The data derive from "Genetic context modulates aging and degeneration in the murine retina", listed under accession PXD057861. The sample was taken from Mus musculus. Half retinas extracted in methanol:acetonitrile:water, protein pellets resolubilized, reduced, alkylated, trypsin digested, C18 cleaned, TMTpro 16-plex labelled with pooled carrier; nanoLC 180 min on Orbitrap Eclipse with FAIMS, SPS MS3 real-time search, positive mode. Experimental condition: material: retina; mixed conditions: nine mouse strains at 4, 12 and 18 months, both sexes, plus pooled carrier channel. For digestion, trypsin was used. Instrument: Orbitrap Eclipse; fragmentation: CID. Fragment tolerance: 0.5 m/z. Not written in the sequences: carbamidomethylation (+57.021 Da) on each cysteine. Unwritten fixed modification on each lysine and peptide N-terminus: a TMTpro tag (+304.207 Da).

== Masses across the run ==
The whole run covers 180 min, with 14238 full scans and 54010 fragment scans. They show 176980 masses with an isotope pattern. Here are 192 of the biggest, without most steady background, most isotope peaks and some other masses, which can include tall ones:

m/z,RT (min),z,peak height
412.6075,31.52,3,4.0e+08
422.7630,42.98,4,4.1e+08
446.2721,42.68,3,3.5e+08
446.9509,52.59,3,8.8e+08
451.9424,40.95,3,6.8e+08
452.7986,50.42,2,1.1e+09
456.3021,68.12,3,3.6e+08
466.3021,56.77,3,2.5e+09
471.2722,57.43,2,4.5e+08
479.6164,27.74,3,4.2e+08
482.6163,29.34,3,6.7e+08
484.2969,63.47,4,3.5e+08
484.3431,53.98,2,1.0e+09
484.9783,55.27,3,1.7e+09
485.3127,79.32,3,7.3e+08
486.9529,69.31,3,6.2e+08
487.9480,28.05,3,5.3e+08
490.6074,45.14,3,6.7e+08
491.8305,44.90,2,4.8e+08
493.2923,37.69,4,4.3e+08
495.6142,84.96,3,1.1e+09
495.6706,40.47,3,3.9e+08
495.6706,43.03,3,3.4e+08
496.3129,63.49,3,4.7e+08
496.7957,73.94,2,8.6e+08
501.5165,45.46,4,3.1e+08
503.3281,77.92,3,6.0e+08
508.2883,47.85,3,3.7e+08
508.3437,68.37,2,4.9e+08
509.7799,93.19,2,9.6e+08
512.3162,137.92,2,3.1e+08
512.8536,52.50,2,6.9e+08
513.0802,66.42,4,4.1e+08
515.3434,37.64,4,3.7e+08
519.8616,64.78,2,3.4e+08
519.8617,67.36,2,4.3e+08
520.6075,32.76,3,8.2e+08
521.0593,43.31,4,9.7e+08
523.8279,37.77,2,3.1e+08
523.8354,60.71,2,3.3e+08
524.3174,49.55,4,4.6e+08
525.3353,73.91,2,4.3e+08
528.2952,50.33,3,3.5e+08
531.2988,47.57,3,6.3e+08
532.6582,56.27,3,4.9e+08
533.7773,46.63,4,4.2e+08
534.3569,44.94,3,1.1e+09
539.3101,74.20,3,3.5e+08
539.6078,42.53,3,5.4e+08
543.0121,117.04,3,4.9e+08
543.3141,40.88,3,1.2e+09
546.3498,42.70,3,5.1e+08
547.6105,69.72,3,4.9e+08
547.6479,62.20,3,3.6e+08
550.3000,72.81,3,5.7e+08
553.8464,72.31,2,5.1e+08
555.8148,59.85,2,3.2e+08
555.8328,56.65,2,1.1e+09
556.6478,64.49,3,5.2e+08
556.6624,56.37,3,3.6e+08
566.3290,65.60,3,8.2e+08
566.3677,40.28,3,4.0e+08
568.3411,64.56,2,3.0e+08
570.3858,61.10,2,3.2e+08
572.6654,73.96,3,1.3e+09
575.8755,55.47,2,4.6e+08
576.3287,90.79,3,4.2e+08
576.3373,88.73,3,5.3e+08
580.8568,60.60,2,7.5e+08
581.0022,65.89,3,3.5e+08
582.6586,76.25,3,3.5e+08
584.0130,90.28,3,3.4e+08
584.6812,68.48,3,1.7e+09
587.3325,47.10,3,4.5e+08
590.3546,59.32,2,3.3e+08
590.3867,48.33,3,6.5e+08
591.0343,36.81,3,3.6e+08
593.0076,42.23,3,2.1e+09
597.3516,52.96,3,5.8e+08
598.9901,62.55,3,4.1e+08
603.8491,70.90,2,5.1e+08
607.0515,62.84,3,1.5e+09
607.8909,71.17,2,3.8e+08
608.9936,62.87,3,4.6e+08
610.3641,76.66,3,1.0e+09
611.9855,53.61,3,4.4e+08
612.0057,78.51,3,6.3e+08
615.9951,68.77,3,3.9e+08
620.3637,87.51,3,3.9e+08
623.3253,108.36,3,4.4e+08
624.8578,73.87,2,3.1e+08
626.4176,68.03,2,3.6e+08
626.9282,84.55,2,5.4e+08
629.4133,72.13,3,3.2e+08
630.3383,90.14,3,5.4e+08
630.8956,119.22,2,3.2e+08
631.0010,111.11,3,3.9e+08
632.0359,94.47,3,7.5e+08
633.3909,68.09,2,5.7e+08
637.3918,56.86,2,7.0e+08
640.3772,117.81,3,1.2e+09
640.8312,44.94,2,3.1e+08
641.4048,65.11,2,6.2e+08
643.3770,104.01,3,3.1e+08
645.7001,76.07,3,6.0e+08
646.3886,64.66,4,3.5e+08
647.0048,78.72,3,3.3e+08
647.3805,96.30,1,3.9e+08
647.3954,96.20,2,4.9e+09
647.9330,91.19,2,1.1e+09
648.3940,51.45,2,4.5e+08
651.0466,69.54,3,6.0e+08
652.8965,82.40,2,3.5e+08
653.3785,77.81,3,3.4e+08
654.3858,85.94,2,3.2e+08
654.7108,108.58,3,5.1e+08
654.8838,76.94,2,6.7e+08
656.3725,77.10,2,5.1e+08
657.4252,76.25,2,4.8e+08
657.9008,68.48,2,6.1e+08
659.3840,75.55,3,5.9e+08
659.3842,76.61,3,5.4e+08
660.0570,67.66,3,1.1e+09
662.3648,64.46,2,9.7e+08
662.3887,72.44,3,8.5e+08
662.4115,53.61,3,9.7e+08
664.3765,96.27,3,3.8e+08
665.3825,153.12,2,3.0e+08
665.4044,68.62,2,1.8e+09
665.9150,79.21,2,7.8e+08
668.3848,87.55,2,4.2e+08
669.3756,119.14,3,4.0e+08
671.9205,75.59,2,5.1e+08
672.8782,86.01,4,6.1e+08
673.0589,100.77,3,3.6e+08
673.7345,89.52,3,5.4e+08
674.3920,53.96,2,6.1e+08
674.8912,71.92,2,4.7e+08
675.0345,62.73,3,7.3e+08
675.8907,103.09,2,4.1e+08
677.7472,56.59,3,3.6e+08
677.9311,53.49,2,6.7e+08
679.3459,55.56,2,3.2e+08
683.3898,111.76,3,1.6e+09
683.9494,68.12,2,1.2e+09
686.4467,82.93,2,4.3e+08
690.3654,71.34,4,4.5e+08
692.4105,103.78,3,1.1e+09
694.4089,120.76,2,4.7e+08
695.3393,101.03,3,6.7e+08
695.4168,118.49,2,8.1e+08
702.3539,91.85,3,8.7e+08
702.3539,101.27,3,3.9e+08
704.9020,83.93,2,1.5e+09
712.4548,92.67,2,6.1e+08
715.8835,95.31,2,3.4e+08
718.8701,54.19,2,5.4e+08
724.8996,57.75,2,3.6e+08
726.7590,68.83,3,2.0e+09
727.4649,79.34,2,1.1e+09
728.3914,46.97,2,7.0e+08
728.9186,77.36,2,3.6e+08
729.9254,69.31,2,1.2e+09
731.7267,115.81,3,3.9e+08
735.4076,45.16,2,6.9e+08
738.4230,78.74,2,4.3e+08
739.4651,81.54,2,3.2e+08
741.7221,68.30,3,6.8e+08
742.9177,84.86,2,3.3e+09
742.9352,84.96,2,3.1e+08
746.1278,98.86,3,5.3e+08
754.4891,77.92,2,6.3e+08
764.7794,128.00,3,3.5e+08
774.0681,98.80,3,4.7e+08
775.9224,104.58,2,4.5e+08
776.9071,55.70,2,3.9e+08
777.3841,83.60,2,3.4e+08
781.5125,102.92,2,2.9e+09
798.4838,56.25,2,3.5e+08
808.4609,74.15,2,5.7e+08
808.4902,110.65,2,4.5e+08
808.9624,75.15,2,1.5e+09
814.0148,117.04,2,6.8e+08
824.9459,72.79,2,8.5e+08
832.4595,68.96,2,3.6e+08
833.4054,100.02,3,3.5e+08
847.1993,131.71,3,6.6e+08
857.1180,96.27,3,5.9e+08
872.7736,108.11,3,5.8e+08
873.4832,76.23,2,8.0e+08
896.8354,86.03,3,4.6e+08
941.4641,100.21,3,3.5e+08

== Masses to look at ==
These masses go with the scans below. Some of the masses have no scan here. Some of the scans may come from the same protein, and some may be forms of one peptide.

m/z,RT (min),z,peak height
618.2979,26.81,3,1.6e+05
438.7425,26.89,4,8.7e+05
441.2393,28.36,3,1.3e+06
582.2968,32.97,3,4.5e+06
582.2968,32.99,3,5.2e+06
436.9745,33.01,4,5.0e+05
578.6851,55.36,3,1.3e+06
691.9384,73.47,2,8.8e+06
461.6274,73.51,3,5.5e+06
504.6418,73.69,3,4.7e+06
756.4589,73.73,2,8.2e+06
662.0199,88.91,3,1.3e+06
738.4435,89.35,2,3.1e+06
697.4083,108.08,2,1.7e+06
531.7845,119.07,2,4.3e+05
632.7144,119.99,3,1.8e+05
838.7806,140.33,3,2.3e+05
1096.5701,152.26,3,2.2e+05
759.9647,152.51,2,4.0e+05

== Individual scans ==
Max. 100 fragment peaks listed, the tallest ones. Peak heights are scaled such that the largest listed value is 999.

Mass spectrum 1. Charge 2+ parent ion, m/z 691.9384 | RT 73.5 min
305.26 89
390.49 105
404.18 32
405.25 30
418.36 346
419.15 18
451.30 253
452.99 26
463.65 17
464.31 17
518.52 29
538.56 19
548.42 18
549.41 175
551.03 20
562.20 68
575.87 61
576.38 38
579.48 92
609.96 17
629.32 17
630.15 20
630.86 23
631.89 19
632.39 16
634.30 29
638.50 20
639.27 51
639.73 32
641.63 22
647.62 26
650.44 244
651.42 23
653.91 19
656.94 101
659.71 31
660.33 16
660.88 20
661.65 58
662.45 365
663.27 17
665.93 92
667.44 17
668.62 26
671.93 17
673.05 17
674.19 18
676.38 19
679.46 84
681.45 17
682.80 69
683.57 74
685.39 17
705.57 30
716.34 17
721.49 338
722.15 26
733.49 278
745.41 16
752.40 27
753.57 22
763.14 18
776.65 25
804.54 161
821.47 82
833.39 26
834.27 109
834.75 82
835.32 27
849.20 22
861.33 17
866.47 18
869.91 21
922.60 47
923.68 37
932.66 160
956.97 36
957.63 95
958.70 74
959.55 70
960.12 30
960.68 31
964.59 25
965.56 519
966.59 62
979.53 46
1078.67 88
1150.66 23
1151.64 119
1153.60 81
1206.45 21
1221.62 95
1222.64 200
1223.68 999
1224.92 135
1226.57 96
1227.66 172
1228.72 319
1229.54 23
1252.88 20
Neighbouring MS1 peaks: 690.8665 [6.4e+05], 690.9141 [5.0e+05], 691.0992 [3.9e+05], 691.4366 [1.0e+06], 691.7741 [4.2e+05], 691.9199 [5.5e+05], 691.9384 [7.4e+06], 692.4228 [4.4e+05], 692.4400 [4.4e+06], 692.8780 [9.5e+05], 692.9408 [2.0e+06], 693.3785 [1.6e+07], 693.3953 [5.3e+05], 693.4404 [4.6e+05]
Plausible peptides:
#1 IMIAAQK, probability 99%
From: Cytochrome c oxidase subunit 5B, mitochondrial (Cox5b, P19536)
Peak assignments: 418.36 = b1+, 451.30 = y1+, 549.41 = b2+, 579.48 = y2+, 650.44 = y3+, 651.42 = y3+ isotope, 662.45 = b3+, 663.27 = b3+ isotope, 721.49 = y4+, 733.49 = b4+, 804.54 = b5+, 834.75 = y5+, 932.66 = b6+, 965.56 = y6+, 966.59 = y6+ isotope

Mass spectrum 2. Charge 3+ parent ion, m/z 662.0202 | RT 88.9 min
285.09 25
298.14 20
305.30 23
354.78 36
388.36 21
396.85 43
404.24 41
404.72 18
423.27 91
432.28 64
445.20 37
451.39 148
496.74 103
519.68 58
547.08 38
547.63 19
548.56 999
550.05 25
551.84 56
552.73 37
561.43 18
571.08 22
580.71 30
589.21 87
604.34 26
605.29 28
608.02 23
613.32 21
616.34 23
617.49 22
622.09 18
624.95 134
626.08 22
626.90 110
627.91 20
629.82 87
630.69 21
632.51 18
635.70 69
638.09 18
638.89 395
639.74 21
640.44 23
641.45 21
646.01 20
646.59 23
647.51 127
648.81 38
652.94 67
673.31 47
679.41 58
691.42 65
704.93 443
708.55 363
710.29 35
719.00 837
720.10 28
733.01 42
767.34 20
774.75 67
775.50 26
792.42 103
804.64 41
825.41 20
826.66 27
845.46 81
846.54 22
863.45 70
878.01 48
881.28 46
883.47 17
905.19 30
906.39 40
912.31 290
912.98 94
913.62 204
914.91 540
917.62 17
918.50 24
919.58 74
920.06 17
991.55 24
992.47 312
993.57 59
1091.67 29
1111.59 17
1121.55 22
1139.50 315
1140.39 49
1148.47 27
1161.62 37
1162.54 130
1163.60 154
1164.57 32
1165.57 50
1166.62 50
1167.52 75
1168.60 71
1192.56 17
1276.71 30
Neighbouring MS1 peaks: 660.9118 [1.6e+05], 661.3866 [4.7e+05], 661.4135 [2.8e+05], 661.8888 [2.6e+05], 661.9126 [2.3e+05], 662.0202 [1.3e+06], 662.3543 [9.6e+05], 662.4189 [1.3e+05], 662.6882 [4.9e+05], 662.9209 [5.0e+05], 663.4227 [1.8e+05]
Plausible peptides:
#1 MWGLAEFHCPK, probability 99%
From: Shiftless antiviral inhibitor of ribosomal frameshifting protein homolog (Shfl, Q8CAK3)
Peak assignments: 423.27 = y4++ or b5-H2O++, 451.39 = y1+, 496.74 = y5++ or b6++, 548.56 = y2+, 604.34 = b2-H2O+, 629.82 = b8-H2O++, 638.89 = b8++, 679.41 = b3+, 708.55 = y3+, 719.00 = b9++, 792.42 = b4+, 845.46 = y4+, 846.54 = y4+ isotope, 863.45 = b5+, 992.47 = y5+ or b6+, 1139.50 = b7+, 1140.39 = b7+ isotope, 1192.56 = y7+, 1276.71 = b8+

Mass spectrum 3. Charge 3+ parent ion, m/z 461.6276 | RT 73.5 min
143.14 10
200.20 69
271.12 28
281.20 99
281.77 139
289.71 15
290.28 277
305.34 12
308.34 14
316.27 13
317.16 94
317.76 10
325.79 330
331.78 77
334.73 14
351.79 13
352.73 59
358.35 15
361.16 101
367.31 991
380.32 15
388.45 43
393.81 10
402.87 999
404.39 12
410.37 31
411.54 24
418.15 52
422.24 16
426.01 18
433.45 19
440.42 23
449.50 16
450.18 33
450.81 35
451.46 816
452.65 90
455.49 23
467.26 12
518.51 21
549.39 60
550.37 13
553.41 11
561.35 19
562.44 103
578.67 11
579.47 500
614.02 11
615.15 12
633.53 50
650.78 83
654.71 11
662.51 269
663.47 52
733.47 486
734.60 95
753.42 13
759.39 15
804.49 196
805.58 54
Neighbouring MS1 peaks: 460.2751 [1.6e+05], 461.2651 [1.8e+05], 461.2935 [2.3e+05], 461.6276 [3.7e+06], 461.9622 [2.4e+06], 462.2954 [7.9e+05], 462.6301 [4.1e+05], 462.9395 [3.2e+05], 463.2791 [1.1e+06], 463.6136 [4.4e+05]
Same neutral mass as scan 1, at another charge and at about the same time. Recurring here: that scan's b2+, b3+, b4+, b5+, y1+ and y2+.
Plausible peptides:
#1 IMIAAQK, probability 99%
From: Cytochrome c oxidase subunit 5B, mitochondrial (Cox5b, P19536)
Peak assignments: 290.28 = y2++, 325.79 = y3++, 361.16 = y4++, 367.31 = b4++, 402.87 = b5++, 451.46 = y1+, 452.65 = y1+ isotope, 549.39 = b2+, 550.37 = b2+ isotope, 562.44 = y2-NH3+, 579.47 = y2+, 633.53 = y3-NH3+, 662.51 = b3+, 663.47 = b3+ isotope, 733.47 = b4+, 734.60 = b4+ isotope, 804.49 = b5+, 805.58 = b5+ isotope

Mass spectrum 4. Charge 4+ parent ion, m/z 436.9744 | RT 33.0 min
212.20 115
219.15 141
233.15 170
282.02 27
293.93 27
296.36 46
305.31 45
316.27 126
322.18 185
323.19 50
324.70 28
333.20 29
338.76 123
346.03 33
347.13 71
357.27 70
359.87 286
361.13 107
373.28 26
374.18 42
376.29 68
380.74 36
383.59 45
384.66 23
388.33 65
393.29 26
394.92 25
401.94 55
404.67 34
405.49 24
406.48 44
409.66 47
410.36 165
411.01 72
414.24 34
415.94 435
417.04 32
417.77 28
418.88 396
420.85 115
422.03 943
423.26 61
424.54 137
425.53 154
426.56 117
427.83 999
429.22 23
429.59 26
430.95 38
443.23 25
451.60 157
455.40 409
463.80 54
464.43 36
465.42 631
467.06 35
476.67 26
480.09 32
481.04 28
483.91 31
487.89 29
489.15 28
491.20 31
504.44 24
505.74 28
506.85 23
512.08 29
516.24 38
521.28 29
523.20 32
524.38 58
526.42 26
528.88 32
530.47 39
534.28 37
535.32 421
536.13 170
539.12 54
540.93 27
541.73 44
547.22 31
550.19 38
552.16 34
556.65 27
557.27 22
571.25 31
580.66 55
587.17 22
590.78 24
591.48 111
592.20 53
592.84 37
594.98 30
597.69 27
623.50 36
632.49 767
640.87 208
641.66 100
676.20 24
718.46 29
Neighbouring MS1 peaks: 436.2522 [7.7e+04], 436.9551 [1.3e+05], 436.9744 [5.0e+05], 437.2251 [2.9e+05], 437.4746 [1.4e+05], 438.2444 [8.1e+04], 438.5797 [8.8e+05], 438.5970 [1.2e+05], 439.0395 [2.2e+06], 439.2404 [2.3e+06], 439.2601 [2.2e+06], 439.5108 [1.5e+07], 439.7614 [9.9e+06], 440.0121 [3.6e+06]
Plausible peptides:
#1 CPNCGTHYK, probability 95%
From: Cytochrome c oxidase subunit 5B, mitochondrial (Cox5b, P19536)
Peak assignments: 418.88 = b4++, 427.83 = y8+++, 455.40 = y5++, 465.42 = b1+, 535.32 = y6++, 640.87 = y8++

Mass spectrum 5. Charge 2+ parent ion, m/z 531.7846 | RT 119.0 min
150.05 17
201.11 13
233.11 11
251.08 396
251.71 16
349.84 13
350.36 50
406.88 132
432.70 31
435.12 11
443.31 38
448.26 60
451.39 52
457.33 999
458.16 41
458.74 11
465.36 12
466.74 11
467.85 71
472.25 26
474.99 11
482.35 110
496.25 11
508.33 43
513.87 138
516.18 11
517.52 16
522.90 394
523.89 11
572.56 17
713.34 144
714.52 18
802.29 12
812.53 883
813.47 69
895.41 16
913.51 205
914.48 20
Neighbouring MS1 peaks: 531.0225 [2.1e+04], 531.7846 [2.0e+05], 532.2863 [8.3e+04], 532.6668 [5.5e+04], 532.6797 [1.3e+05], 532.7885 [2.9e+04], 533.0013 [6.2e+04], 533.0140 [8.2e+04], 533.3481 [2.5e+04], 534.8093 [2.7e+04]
Plausible peptides:
#1 GFGFVTM, probability 90%
From: ELAV-like protein 1 (Elavl1, P70372) (or a close relative)
Peak assignments: 150.05 = y1+, 251.08 = y2+, 350.36 = y3+, 522.90 = p-H2O++, 713.34 = b4+, 714.52 = b4+ isotope, 812.53 = b5+, 813.47 = b5+ isotope, 913.51 = b6+, 914.48 = b6+ isotope

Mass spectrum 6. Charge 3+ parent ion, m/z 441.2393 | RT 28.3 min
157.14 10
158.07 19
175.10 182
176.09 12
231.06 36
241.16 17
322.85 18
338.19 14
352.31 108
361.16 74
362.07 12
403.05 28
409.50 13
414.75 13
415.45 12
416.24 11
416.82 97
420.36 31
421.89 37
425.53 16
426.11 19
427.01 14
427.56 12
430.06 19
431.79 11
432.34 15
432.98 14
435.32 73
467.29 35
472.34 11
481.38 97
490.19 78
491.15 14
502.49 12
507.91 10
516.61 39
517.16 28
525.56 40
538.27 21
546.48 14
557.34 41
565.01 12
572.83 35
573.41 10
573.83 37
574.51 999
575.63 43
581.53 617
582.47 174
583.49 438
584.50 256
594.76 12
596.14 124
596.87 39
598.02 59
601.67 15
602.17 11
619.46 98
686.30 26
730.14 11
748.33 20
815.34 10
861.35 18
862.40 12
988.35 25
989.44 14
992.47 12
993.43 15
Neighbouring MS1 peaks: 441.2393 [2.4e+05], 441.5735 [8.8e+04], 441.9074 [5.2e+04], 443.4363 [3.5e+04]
Plausible peptides:
#1 RLEEEADR, probability 99%
From: Cullin-4A (Cul4a, Q3TCH7) (or a close relative)
Peak assignments: 175.10 = y1+, 231.06 = b1++, 352.31 = b3++, 361.16 = y3+, 362.07 = y3+ isotope, 416.82 = b4++, 435.32 = p-H2O+++, 481.38 = b5++, 490.19 = y4+, 491.15 = y4+ isotope, 557.34 = b2-NH3+, 574.51 = b7++, 686.30 = b3-NH3+, 748.33 = y6+

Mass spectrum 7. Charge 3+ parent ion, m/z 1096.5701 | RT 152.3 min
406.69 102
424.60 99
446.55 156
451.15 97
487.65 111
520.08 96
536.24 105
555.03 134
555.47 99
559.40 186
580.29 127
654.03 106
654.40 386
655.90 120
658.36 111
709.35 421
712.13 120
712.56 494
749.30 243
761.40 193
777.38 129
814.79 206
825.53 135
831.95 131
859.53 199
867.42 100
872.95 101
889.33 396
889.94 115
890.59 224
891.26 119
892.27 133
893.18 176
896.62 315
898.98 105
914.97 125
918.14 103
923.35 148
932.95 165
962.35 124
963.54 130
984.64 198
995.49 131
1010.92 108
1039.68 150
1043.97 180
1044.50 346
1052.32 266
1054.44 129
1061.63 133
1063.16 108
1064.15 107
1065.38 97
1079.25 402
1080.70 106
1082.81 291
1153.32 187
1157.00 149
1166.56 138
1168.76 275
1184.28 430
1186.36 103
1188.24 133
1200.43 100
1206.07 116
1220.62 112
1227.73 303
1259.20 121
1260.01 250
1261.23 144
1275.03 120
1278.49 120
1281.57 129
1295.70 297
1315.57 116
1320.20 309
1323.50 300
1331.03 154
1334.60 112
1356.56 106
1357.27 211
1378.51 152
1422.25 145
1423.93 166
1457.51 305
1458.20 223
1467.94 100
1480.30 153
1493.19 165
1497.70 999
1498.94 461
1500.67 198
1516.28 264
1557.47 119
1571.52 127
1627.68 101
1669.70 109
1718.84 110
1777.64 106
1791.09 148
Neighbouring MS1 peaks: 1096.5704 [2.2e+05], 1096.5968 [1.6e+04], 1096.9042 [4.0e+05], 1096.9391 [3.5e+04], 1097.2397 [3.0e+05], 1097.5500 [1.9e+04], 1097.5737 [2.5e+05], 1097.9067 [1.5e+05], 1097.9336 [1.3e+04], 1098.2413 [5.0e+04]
Plausible peptides:
#1 SVAFPCISTGVFGYPNEEAAEVVLASLR, probability 90%
From: ADP-ribose glycohydrolase MACROD1 (Macrod1, Q922B1)
Peak assignments: 559.40 = y5+, 658.36 = y6+, 709.35 = b4+, 712.56 = b11++, 749.30 = y14++, 859.53 = y16++, 932.95 = y17++, 1010.92 = y19++, 1061.63 = y20++ or b7-H2O+, 1079.25 = b7+, 1166.56 = b8+, 1315.57 = b22++, 1457.51 = b25++, 1497.70 = y14+, 1500.67 = b26++, 1557.47 = b27++, 1627.68 = b13+

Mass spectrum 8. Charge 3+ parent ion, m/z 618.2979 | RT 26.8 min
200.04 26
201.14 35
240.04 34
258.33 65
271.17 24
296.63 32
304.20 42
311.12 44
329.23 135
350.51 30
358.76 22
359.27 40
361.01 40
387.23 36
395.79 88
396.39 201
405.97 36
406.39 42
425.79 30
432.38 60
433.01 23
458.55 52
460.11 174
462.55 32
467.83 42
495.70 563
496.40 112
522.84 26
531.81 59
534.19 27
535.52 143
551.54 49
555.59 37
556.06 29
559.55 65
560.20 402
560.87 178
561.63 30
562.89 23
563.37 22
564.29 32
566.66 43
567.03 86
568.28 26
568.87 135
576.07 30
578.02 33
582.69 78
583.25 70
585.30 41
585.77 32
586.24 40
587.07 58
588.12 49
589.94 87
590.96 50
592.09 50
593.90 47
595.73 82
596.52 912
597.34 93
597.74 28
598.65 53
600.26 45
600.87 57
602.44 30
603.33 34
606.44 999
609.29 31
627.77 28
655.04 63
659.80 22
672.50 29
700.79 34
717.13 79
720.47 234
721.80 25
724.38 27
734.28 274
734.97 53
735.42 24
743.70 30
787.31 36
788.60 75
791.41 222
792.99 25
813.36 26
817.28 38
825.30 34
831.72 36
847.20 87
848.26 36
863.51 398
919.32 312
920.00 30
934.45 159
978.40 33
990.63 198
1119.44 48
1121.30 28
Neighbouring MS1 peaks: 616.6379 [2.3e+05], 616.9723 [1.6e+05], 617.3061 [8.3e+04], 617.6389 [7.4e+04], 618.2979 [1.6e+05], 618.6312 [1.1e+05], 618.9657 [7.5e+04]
Plausible peptides:
#1 TEGQAQAEQPSCSR, probability 99%
From: RNA-binding motif protein, X-linked 2 (Rbmx2, Q8R0F5)
Peak assignments: 396.39 = b5++, 406.39 = b1+, 495.70 = b7++, 535.52 = b2+, 560.20 = b8++, 606.44 = y5+, 720.47 = b4+, 734.28 = y6+, 791.41 = b5+, 863.51 = y7+, 919.32 = b6+, 934.45 = y8+, 990.63 = b7+

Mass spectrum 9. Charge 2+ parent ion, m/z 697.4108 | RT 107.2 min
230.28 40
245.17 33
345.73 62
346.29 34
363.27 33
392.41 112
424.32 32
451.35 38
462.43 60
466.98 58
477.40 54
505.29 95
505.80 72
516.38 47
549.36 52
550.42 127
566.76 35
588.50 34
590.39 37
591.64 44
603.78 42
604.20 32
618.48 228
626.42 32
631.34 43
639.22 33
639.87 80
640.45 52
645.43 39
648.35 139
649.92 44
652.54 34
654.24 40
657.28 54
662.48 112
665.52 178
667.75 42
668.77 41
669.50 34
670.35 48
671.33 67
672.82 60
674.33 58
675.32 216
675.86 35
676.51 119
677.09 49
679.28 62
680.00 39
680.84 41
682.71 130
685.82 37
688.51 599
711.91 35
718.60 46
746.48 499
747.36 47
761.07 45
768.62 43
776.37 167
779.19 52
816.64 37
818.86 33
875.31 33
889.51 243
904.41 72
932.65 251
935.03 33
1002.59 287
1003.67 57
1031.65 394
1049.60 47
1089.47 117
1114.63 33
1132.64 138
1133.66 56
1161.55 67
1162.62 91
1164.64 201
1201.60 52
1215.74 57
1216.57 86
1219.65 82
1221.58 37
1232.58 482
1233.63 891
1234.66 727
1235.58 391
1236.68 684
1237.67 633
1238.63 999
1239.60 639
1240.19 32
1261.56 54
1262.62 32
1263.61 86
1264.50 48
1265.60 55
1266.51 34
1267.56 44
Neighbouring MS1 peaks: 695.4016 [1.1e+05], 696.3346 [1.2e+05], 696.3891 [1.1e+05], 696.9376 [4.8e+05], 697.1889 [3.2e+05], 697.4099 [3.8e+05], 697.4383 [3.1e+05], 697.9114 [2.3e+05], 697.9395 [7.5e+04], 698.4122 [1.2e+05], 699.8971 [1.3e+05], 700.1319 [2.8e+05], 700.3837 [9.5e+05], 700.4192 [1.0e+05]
Plausible peptides:
#1 SLLQWVTSR, probability 99%
From: Protein farnesyltransferase subunit beta (Fntb, Q8K2I1)
Peak assignments: 245.17 = y2-NH3+, 363.27 = y3+, 392.41 = b1+, 477.40 = a2+, 505.29 = b2+, 590.39 = a3+, 618.48 = b3+, 631.34 = y5-NH3+, 648.35 = y5+, 688.51 = p-H2O++, 746.48 = b4+, 747.36 = b4+ isotope, 776.37 = y6+, 889.51 = y7+, 932.65 = b5+, 1002.59 = y8+, 1031.65 = b6+, 1114.63 = b7-H2O+, 1132.64 = b7+, 1133.66 = b7+ isotope, 1219.65 = b8+

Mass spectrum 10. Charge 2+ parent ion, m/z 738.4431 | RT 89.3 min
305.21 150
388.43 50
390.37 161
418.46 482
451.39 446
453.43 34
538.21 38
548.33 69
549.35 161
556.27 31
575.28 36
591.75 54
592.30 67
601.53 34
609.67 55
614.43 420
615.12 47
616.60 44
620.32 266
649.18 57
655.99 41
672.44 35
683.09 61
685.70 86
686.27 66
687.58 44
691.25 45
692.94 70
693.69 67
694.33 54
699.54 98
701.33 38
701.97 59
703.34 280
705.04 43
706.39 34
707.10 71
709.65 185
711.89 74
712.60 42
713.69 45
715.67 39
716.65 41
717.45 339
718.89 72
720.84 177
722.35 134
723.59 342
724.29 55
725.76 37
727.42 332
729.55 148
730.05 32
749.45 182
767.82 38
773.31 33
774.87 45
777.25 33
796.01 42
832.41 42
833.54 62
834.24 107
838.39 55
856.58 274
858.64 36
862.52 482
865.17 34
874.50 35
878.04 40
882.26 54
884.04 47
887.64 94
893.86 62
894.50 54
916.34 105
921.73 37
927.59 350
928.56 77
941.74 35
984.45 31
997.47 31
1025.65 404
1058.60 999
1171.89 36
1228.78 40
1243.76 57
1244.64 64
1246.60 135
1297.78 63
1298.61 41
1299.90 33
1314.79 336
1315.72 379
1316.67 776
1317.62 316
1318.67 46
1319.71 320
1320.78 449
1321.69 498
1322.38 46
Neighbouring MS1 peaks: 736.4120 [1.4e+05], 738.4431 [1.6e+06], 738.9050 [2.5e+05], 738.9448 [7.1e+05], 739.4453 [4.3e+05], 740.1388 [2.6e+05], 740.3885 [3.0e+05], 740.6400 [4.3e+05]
Plausible peptides:
#1 MALEIYK, probability 60%
#2 MLAEIYK, probability 20%
#3 something else, probability 20%
The peaks leave doubt about the order of one residue pair.
From: C4b-binding protein (C4bpa, P08607), if the peptide is right
Peak assignments under the best match: 451.39 = y1+, 614.43 = y2+, 620.32 = b3+, 727.42 = y3+, 729.55 = p-H2O++, 749.45 = b4+, 856.58 = y4+, 862.52 = b5+, 1025.65 = b6+

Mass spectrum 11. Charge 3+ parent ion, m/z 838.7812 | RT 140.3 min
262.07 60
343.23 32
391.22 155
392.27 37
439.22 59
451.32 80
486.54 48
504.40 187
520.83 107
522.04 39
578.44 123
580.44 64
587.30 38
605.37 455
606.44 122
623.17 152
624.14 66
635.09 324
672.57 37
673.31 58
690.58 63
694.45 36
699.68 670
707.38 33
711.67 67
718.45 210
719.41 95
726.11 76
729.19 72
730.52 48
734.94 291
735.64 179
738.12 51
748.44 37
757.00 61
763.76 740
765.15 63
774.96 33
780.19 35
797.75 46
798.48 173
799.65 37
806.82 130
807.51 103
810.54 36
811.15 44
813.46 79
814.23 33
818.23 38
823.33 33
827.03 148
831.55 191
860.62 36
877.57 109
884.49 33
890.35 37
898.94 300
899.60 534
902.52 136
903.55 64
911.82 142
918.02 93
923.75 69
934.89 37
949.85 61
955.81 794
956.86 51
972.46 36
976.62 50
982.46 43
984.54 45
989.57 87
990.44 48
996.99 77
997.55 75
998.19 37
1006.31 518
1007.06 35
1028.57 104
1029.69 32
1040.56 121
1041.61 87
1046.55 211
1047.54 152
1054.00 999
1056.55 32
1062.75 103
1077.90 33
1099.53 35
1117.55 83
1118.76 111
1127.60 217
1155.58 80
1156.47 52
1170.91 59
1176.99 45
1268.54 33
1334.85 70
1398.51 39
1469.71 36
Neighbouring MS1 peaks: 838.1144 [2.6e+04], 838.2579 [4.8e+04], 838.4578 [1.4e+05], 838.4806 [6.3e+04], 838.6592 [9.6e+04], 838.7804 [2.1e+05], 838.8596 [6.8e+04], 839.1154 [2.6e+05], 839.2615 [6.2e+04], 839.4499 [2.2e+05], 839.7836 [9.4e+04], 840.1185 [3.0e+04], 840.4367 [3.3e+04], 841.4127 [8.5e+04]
Plausible peptides:
#1 SGDTVLYDLEAGSALLTLESR, probability 99%
From: Striatin-4 (Strn4, P58404)
Peak assignments: 391.22 = y3+, 504.40 = y4+, 520.83 = b7++, 578.44 = b8++, 587.30 = y5-H2O+, 605.37 = y5+, 606.44 = y5+ isotope, 635.09 = b9++, 699.68 = b10++, 718.45 = y6+, 719.41 = y6+ isotope, 734.94 = b11++, 738.12 = y14++, 763.76 = b12++, 806.82 = b13++, 831.55 = y7+, 877.57 = b6+, 898.94 = b15++, 902.52 = y8+, 903.55 = y8+ isotope, 955.81 = b16++, 989.57 = y9+, 990.44 = y9+ isotope, 1006.31 = b17++, 1028.57 = y10-H2O+, 1029.69 = y10-H2O+ isotope, 1040.56 = b7+, 1041.61 = b7+ isotope, 1046.55 = y10+, 1047.54 = y10+ isotope, 1062.75 = b18++, 1117.55 = y11+, 1155.58 = b8+, 1156.47 = b8+ isotope

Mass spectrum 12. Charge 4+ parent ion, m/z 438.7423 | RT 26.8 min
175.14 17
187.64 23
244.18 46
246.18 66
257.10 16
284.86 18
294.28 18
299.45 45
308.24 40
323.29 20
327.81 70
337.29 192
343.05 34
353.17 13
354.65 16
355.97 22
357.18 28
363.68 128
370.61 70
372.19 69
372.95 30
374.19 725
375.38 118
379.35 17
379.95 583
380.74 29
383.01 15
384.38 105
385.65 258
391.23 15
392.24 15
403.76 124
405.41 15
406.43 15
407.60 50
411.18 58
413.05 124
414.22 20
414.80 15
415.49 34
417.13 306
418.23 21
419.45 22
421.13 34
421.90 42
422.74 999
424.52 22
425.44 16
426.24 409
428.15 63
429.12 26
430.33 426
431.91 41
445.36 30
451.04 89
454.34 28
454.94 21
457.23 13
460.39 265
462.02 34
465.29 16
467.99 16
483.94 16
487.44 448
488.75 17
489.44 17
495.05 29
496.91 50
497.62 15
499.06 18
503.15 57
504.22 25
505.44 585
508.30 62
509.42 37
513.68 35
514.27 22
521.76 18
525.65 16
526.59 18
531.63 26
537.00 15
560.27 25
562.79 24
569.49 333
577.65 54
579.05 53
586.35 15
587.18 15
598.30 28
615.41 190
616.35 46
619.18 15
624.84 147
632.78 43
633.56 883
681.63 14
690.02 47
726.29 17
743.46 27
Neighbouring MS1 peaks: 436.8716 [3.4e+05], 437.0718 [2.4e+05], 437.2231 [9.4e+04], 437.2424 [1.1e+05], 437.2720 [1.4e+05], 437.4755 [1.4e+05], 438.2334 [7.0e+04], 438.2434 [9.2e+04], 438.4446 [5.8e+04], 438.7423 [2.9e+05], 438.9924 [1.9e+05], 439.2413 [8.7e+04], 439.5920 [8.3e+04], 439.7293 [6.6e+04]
Plausible peptides: no peptide assigned

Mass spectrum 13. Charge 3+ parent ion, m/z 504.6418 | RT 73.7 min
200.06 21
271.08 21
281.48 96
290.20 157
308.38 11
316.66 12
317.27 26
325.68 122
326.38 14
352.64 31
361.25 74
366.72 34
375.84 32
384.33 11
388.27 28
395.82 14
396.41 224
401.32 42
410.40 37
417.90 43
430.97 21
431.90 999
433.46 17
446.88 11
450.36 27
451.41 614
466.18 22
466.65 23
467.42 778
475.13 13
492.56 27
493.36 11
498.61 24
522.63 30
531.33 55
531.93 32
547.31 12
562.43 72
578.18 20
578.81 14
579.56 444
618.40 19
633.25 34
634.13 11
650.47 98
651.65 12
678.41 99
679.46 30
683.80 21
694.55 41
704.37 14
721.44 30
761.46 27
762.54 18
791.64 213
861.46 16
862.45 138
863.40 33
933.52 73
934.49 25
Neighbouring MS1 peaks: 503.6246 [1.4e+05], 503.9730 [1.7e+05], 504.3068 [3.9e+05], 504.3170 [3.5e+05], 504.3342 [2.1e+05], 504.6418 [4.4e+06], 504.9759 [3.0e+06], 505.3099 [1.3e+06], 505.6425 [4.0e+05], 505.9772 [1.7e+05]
Against scan 1, the neutral mass is about 129.04 Da heavier. Shared peaks include scan 1's y1+, y2+, y3+ and y4+. Moved by the same mass: scan 1's b2+ to 678.41 (b3+ here), b3+ to 791.64 (b4+ here), b4+ to 862.45 (b5+ here), b5+ to 933.52 (b6+ here).
Plausible peptides:
#1 EIMIAAQK, probability 99%
From: Cytochrome c oxidase subunit 5B, mitochondrial (Cox5b, P19536)
Peak assignments: 290.20 = y2++, 325.68 = y3++, 361.25 = y4++, 396.41 = b4++, 417.90 = y5++, 431.90 = b5++, 451.41 = y1+, 467.42 = b6++, 562.43 = y2-NH3+, 579.56 = y2+, 650.47 = y3+, 651.65 = y3+ isotope, 678.41 = b3+, 679.46 = b3+ isotope, 721.44 = y4+, 791.64 = b4+, 862.45 = b5+, 863.40 = b5+ isotope, 933.52 = b6+, 934.49 = b6+ isotope

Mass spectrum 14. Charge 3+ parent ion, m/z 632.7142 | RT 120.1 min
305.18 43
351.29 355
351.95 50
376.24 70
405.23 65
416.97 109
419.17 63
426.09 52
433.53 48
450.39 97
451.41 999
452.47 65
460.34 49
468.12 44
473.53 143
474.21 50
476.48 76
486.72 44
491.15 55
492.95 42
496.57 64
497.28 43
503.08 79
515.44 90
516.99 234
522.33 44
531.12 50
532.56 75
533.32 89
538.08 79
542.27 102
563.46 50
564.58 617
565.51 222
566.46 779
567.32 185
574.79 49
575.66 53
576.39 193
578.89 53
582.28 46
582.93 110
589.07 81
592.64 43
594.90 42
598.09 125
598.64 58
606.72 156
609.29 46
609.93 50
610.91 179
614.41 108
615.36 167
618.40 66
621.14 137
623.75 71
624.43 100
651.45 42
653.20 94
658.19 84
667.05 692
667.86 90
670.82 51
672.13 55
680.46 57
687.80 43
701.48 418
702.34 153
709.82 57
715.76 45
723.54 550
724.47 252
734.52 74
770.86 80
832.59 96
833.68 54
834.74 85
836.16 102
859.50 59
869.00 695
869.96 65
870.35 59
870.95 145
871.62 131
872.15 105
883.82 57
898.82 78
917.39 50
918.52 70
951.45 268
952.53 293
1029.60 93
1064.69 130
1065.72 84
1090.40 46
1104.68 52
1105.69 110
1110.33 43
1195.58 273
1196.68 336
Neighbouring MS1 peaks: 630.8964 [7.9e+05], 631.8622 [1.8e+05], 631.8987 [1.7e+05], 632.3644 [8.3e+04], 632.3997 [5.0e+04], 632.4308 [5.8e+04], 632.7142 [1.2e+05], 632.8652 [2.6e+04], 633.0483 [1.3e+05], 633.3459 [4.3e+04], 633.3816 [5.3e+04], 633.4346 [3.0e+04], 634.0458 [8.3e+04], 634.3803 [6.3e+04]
Plausible peptides:
#1 TGIFLDLMHLK, probability 99%
From: X-ray repair cross-complementing protein 6 (Xrcc6, P23475)
Peak assignments: 351.29 = y3++, 416.97 = y4++, 451.41 = y1+, 452.47 = y1+ isotope, 473.53 = y5++, 564.58 = y2+, 565.51 = y2+ isotope, 576.39 = b3+, 667.05 = b9++, 701.48 = y3+, 702.34 = y3+ isotope, 723.54 = b4+ or b10++, 832.59 = y4+, 833.68 = y4+ isotope, 951.45 = b6+, 1064.69 = b7+, 1065.72 = b7+ isotope, 1195.58 = b8+

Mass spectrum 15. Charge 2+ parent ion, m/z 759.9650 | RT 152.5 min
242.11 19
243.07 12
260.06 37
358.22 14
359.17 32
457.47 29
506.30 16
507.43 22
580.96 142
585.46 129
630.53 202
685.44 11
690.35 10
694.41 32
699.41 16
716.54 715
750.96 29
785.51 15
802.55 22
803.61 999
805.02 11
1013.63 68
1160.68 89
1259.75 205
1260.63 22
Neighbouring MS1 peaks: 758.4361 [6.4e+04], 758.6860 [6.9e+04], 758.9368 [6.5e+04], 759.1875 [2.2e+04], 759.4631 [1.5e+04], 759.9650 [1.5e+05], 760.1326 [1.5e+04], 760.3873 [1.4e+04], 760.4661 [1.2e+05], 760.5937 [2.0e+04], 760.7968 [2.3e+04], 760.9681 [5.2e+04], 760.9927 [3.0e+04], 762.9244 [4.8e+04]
Plausible peptides:
#1 GLNTIPLFVQL, probability 99%
From: Catenin beta-1 (Ctnnb1, Q02248)
Peak assignments: 242.11 = y2-H2O+, 260.06 = y2+, 359.17 = y3+, 457.47 = b2-H2O+, 506.30 = y4+, 690.35 = b4+, 699.41 = y6-NH3+, 716.54 = y6+, 750.96 = p-H2O++, 785.51 = b5-H2O+, 803.61 = b5+, 1013.63 = b7+, 1160.68 = b8+, 1259.75 = b9+, 1260.63 = b9+ isotope

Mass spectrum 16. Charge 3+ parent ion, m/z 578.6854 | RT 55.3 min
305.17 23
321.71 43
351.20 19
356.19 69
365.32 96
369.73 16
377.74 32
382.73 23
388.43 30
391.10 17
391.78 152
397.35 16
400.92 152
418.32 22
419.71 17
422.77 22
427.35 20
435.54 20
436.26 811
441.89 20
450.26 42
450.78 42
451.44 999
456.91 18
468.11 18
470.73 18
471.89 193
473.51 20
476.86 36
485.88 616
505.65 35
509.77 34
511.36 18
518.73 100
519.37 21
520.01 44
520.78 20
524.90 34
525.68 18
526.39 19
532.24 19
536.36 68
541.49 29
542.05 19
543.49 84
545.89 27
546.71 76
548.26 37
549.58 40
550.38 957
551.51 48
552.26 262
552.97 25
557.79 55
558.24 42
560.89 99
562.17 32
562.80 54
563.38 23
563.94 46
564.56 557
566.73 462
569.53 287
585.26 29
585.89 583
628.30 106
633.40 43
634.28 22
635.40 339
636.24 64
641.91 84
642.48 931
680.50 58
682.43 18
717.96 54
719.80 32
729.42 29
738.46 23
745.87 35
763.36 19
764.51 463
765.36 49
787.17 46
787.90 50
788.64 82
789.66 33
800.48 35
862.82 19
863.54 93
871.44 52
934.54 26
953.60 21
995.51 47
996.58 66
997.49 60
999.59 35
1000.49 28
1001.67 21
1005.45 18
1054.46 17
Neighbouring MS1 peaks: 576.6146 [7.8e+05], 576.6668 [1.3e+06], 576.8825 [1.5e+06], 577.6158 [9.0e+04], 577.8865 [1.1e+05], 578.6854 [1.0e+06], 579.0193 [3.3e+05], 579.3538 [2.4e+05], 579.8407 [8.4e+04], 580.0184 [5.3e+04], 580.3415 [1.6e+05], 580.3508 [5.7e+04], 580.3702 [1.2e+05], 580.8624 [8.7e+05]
Plausible peptides:
#1 VTHSAAVEALK, probability 99%
From: Disks large homolog 4 (Dlg4, Q62108)
Peak assignments: 365.32 = b4++, 391.78 = b5-H2O++, 400.92 = b5++, 436.26 = b6++, 451.44 = y1+, 485.88 = b7++, 550.38 = b8++, 564.56 = y2+, 585.89 = b9++, 635.40 = y3+, 636.24 = y3+ isotope, 642.48 = b3+ or b10++, 729.42 = b4+, 764.51 = y4+, 765.36 = y4+ isotope, 800.48 = b5+, 863.54 = y5+, 871.44 = b6+, 934.54 = y6+

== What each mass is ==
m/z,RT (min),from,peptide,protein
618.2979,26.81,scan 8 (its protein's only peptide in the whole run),TEGQAQAEQPSCSR,Rbmx2 (rests on one peptide)
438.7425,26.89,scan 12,unassigned,-
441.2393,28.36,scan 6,RLEEEADR,Cul4a (or a close relative)
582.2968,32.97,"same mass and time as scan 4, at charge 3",CPNCGTHYK,Cox5b
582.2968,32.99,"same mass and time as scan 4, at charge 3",CPNCGTHYK,Cox5b
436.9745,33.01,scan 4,CPNCGTHYK,Cox5b
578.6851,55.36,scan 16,VTHSAAVEALK,Dlg4
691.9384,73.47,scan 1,IMIAAQK,Cox5b
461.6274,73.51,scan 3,IMIAAQK,Cox5b
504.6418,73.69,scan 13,EIMIAAQK,Cox5b
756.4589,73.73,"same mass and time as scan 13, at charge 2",EIMIAAQK,Cox5b
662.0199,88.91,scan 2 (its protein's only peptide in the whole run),MWGLAEFHCPK,Shfl (rests on one peptide)
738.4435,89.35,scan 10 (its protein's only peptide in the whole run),MALEIYK (uncertain),"C4bpa, if the peptide is right (rests on one peptide)"
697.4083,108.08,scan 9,SLLQWVTSR,Fntb
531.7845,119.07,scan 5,GFGFVTM,Elavl1 (or a close relative)
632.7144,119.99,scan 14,TGIFLDLMHLK,Xrcc6
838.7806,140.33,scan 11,SGDTVLYDLEAGSALLTLESR,Strn4
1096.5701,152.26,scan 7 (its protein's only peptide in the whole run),SVAFPCISTGVFGYPNEEAAEVVLASLR,Macrod1 (rests on one peptide)
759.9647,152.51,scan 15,GLNTIPLFVQL,Ctnnb1

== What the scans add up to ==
- Scans 1, 3, 4 and 13: 3 peptides of Cytochrome c oxidase subunit 5B, mitochondrial (Cox5b, P19536). These scans cover residues 49-56 and 112-120 of its 128 residues.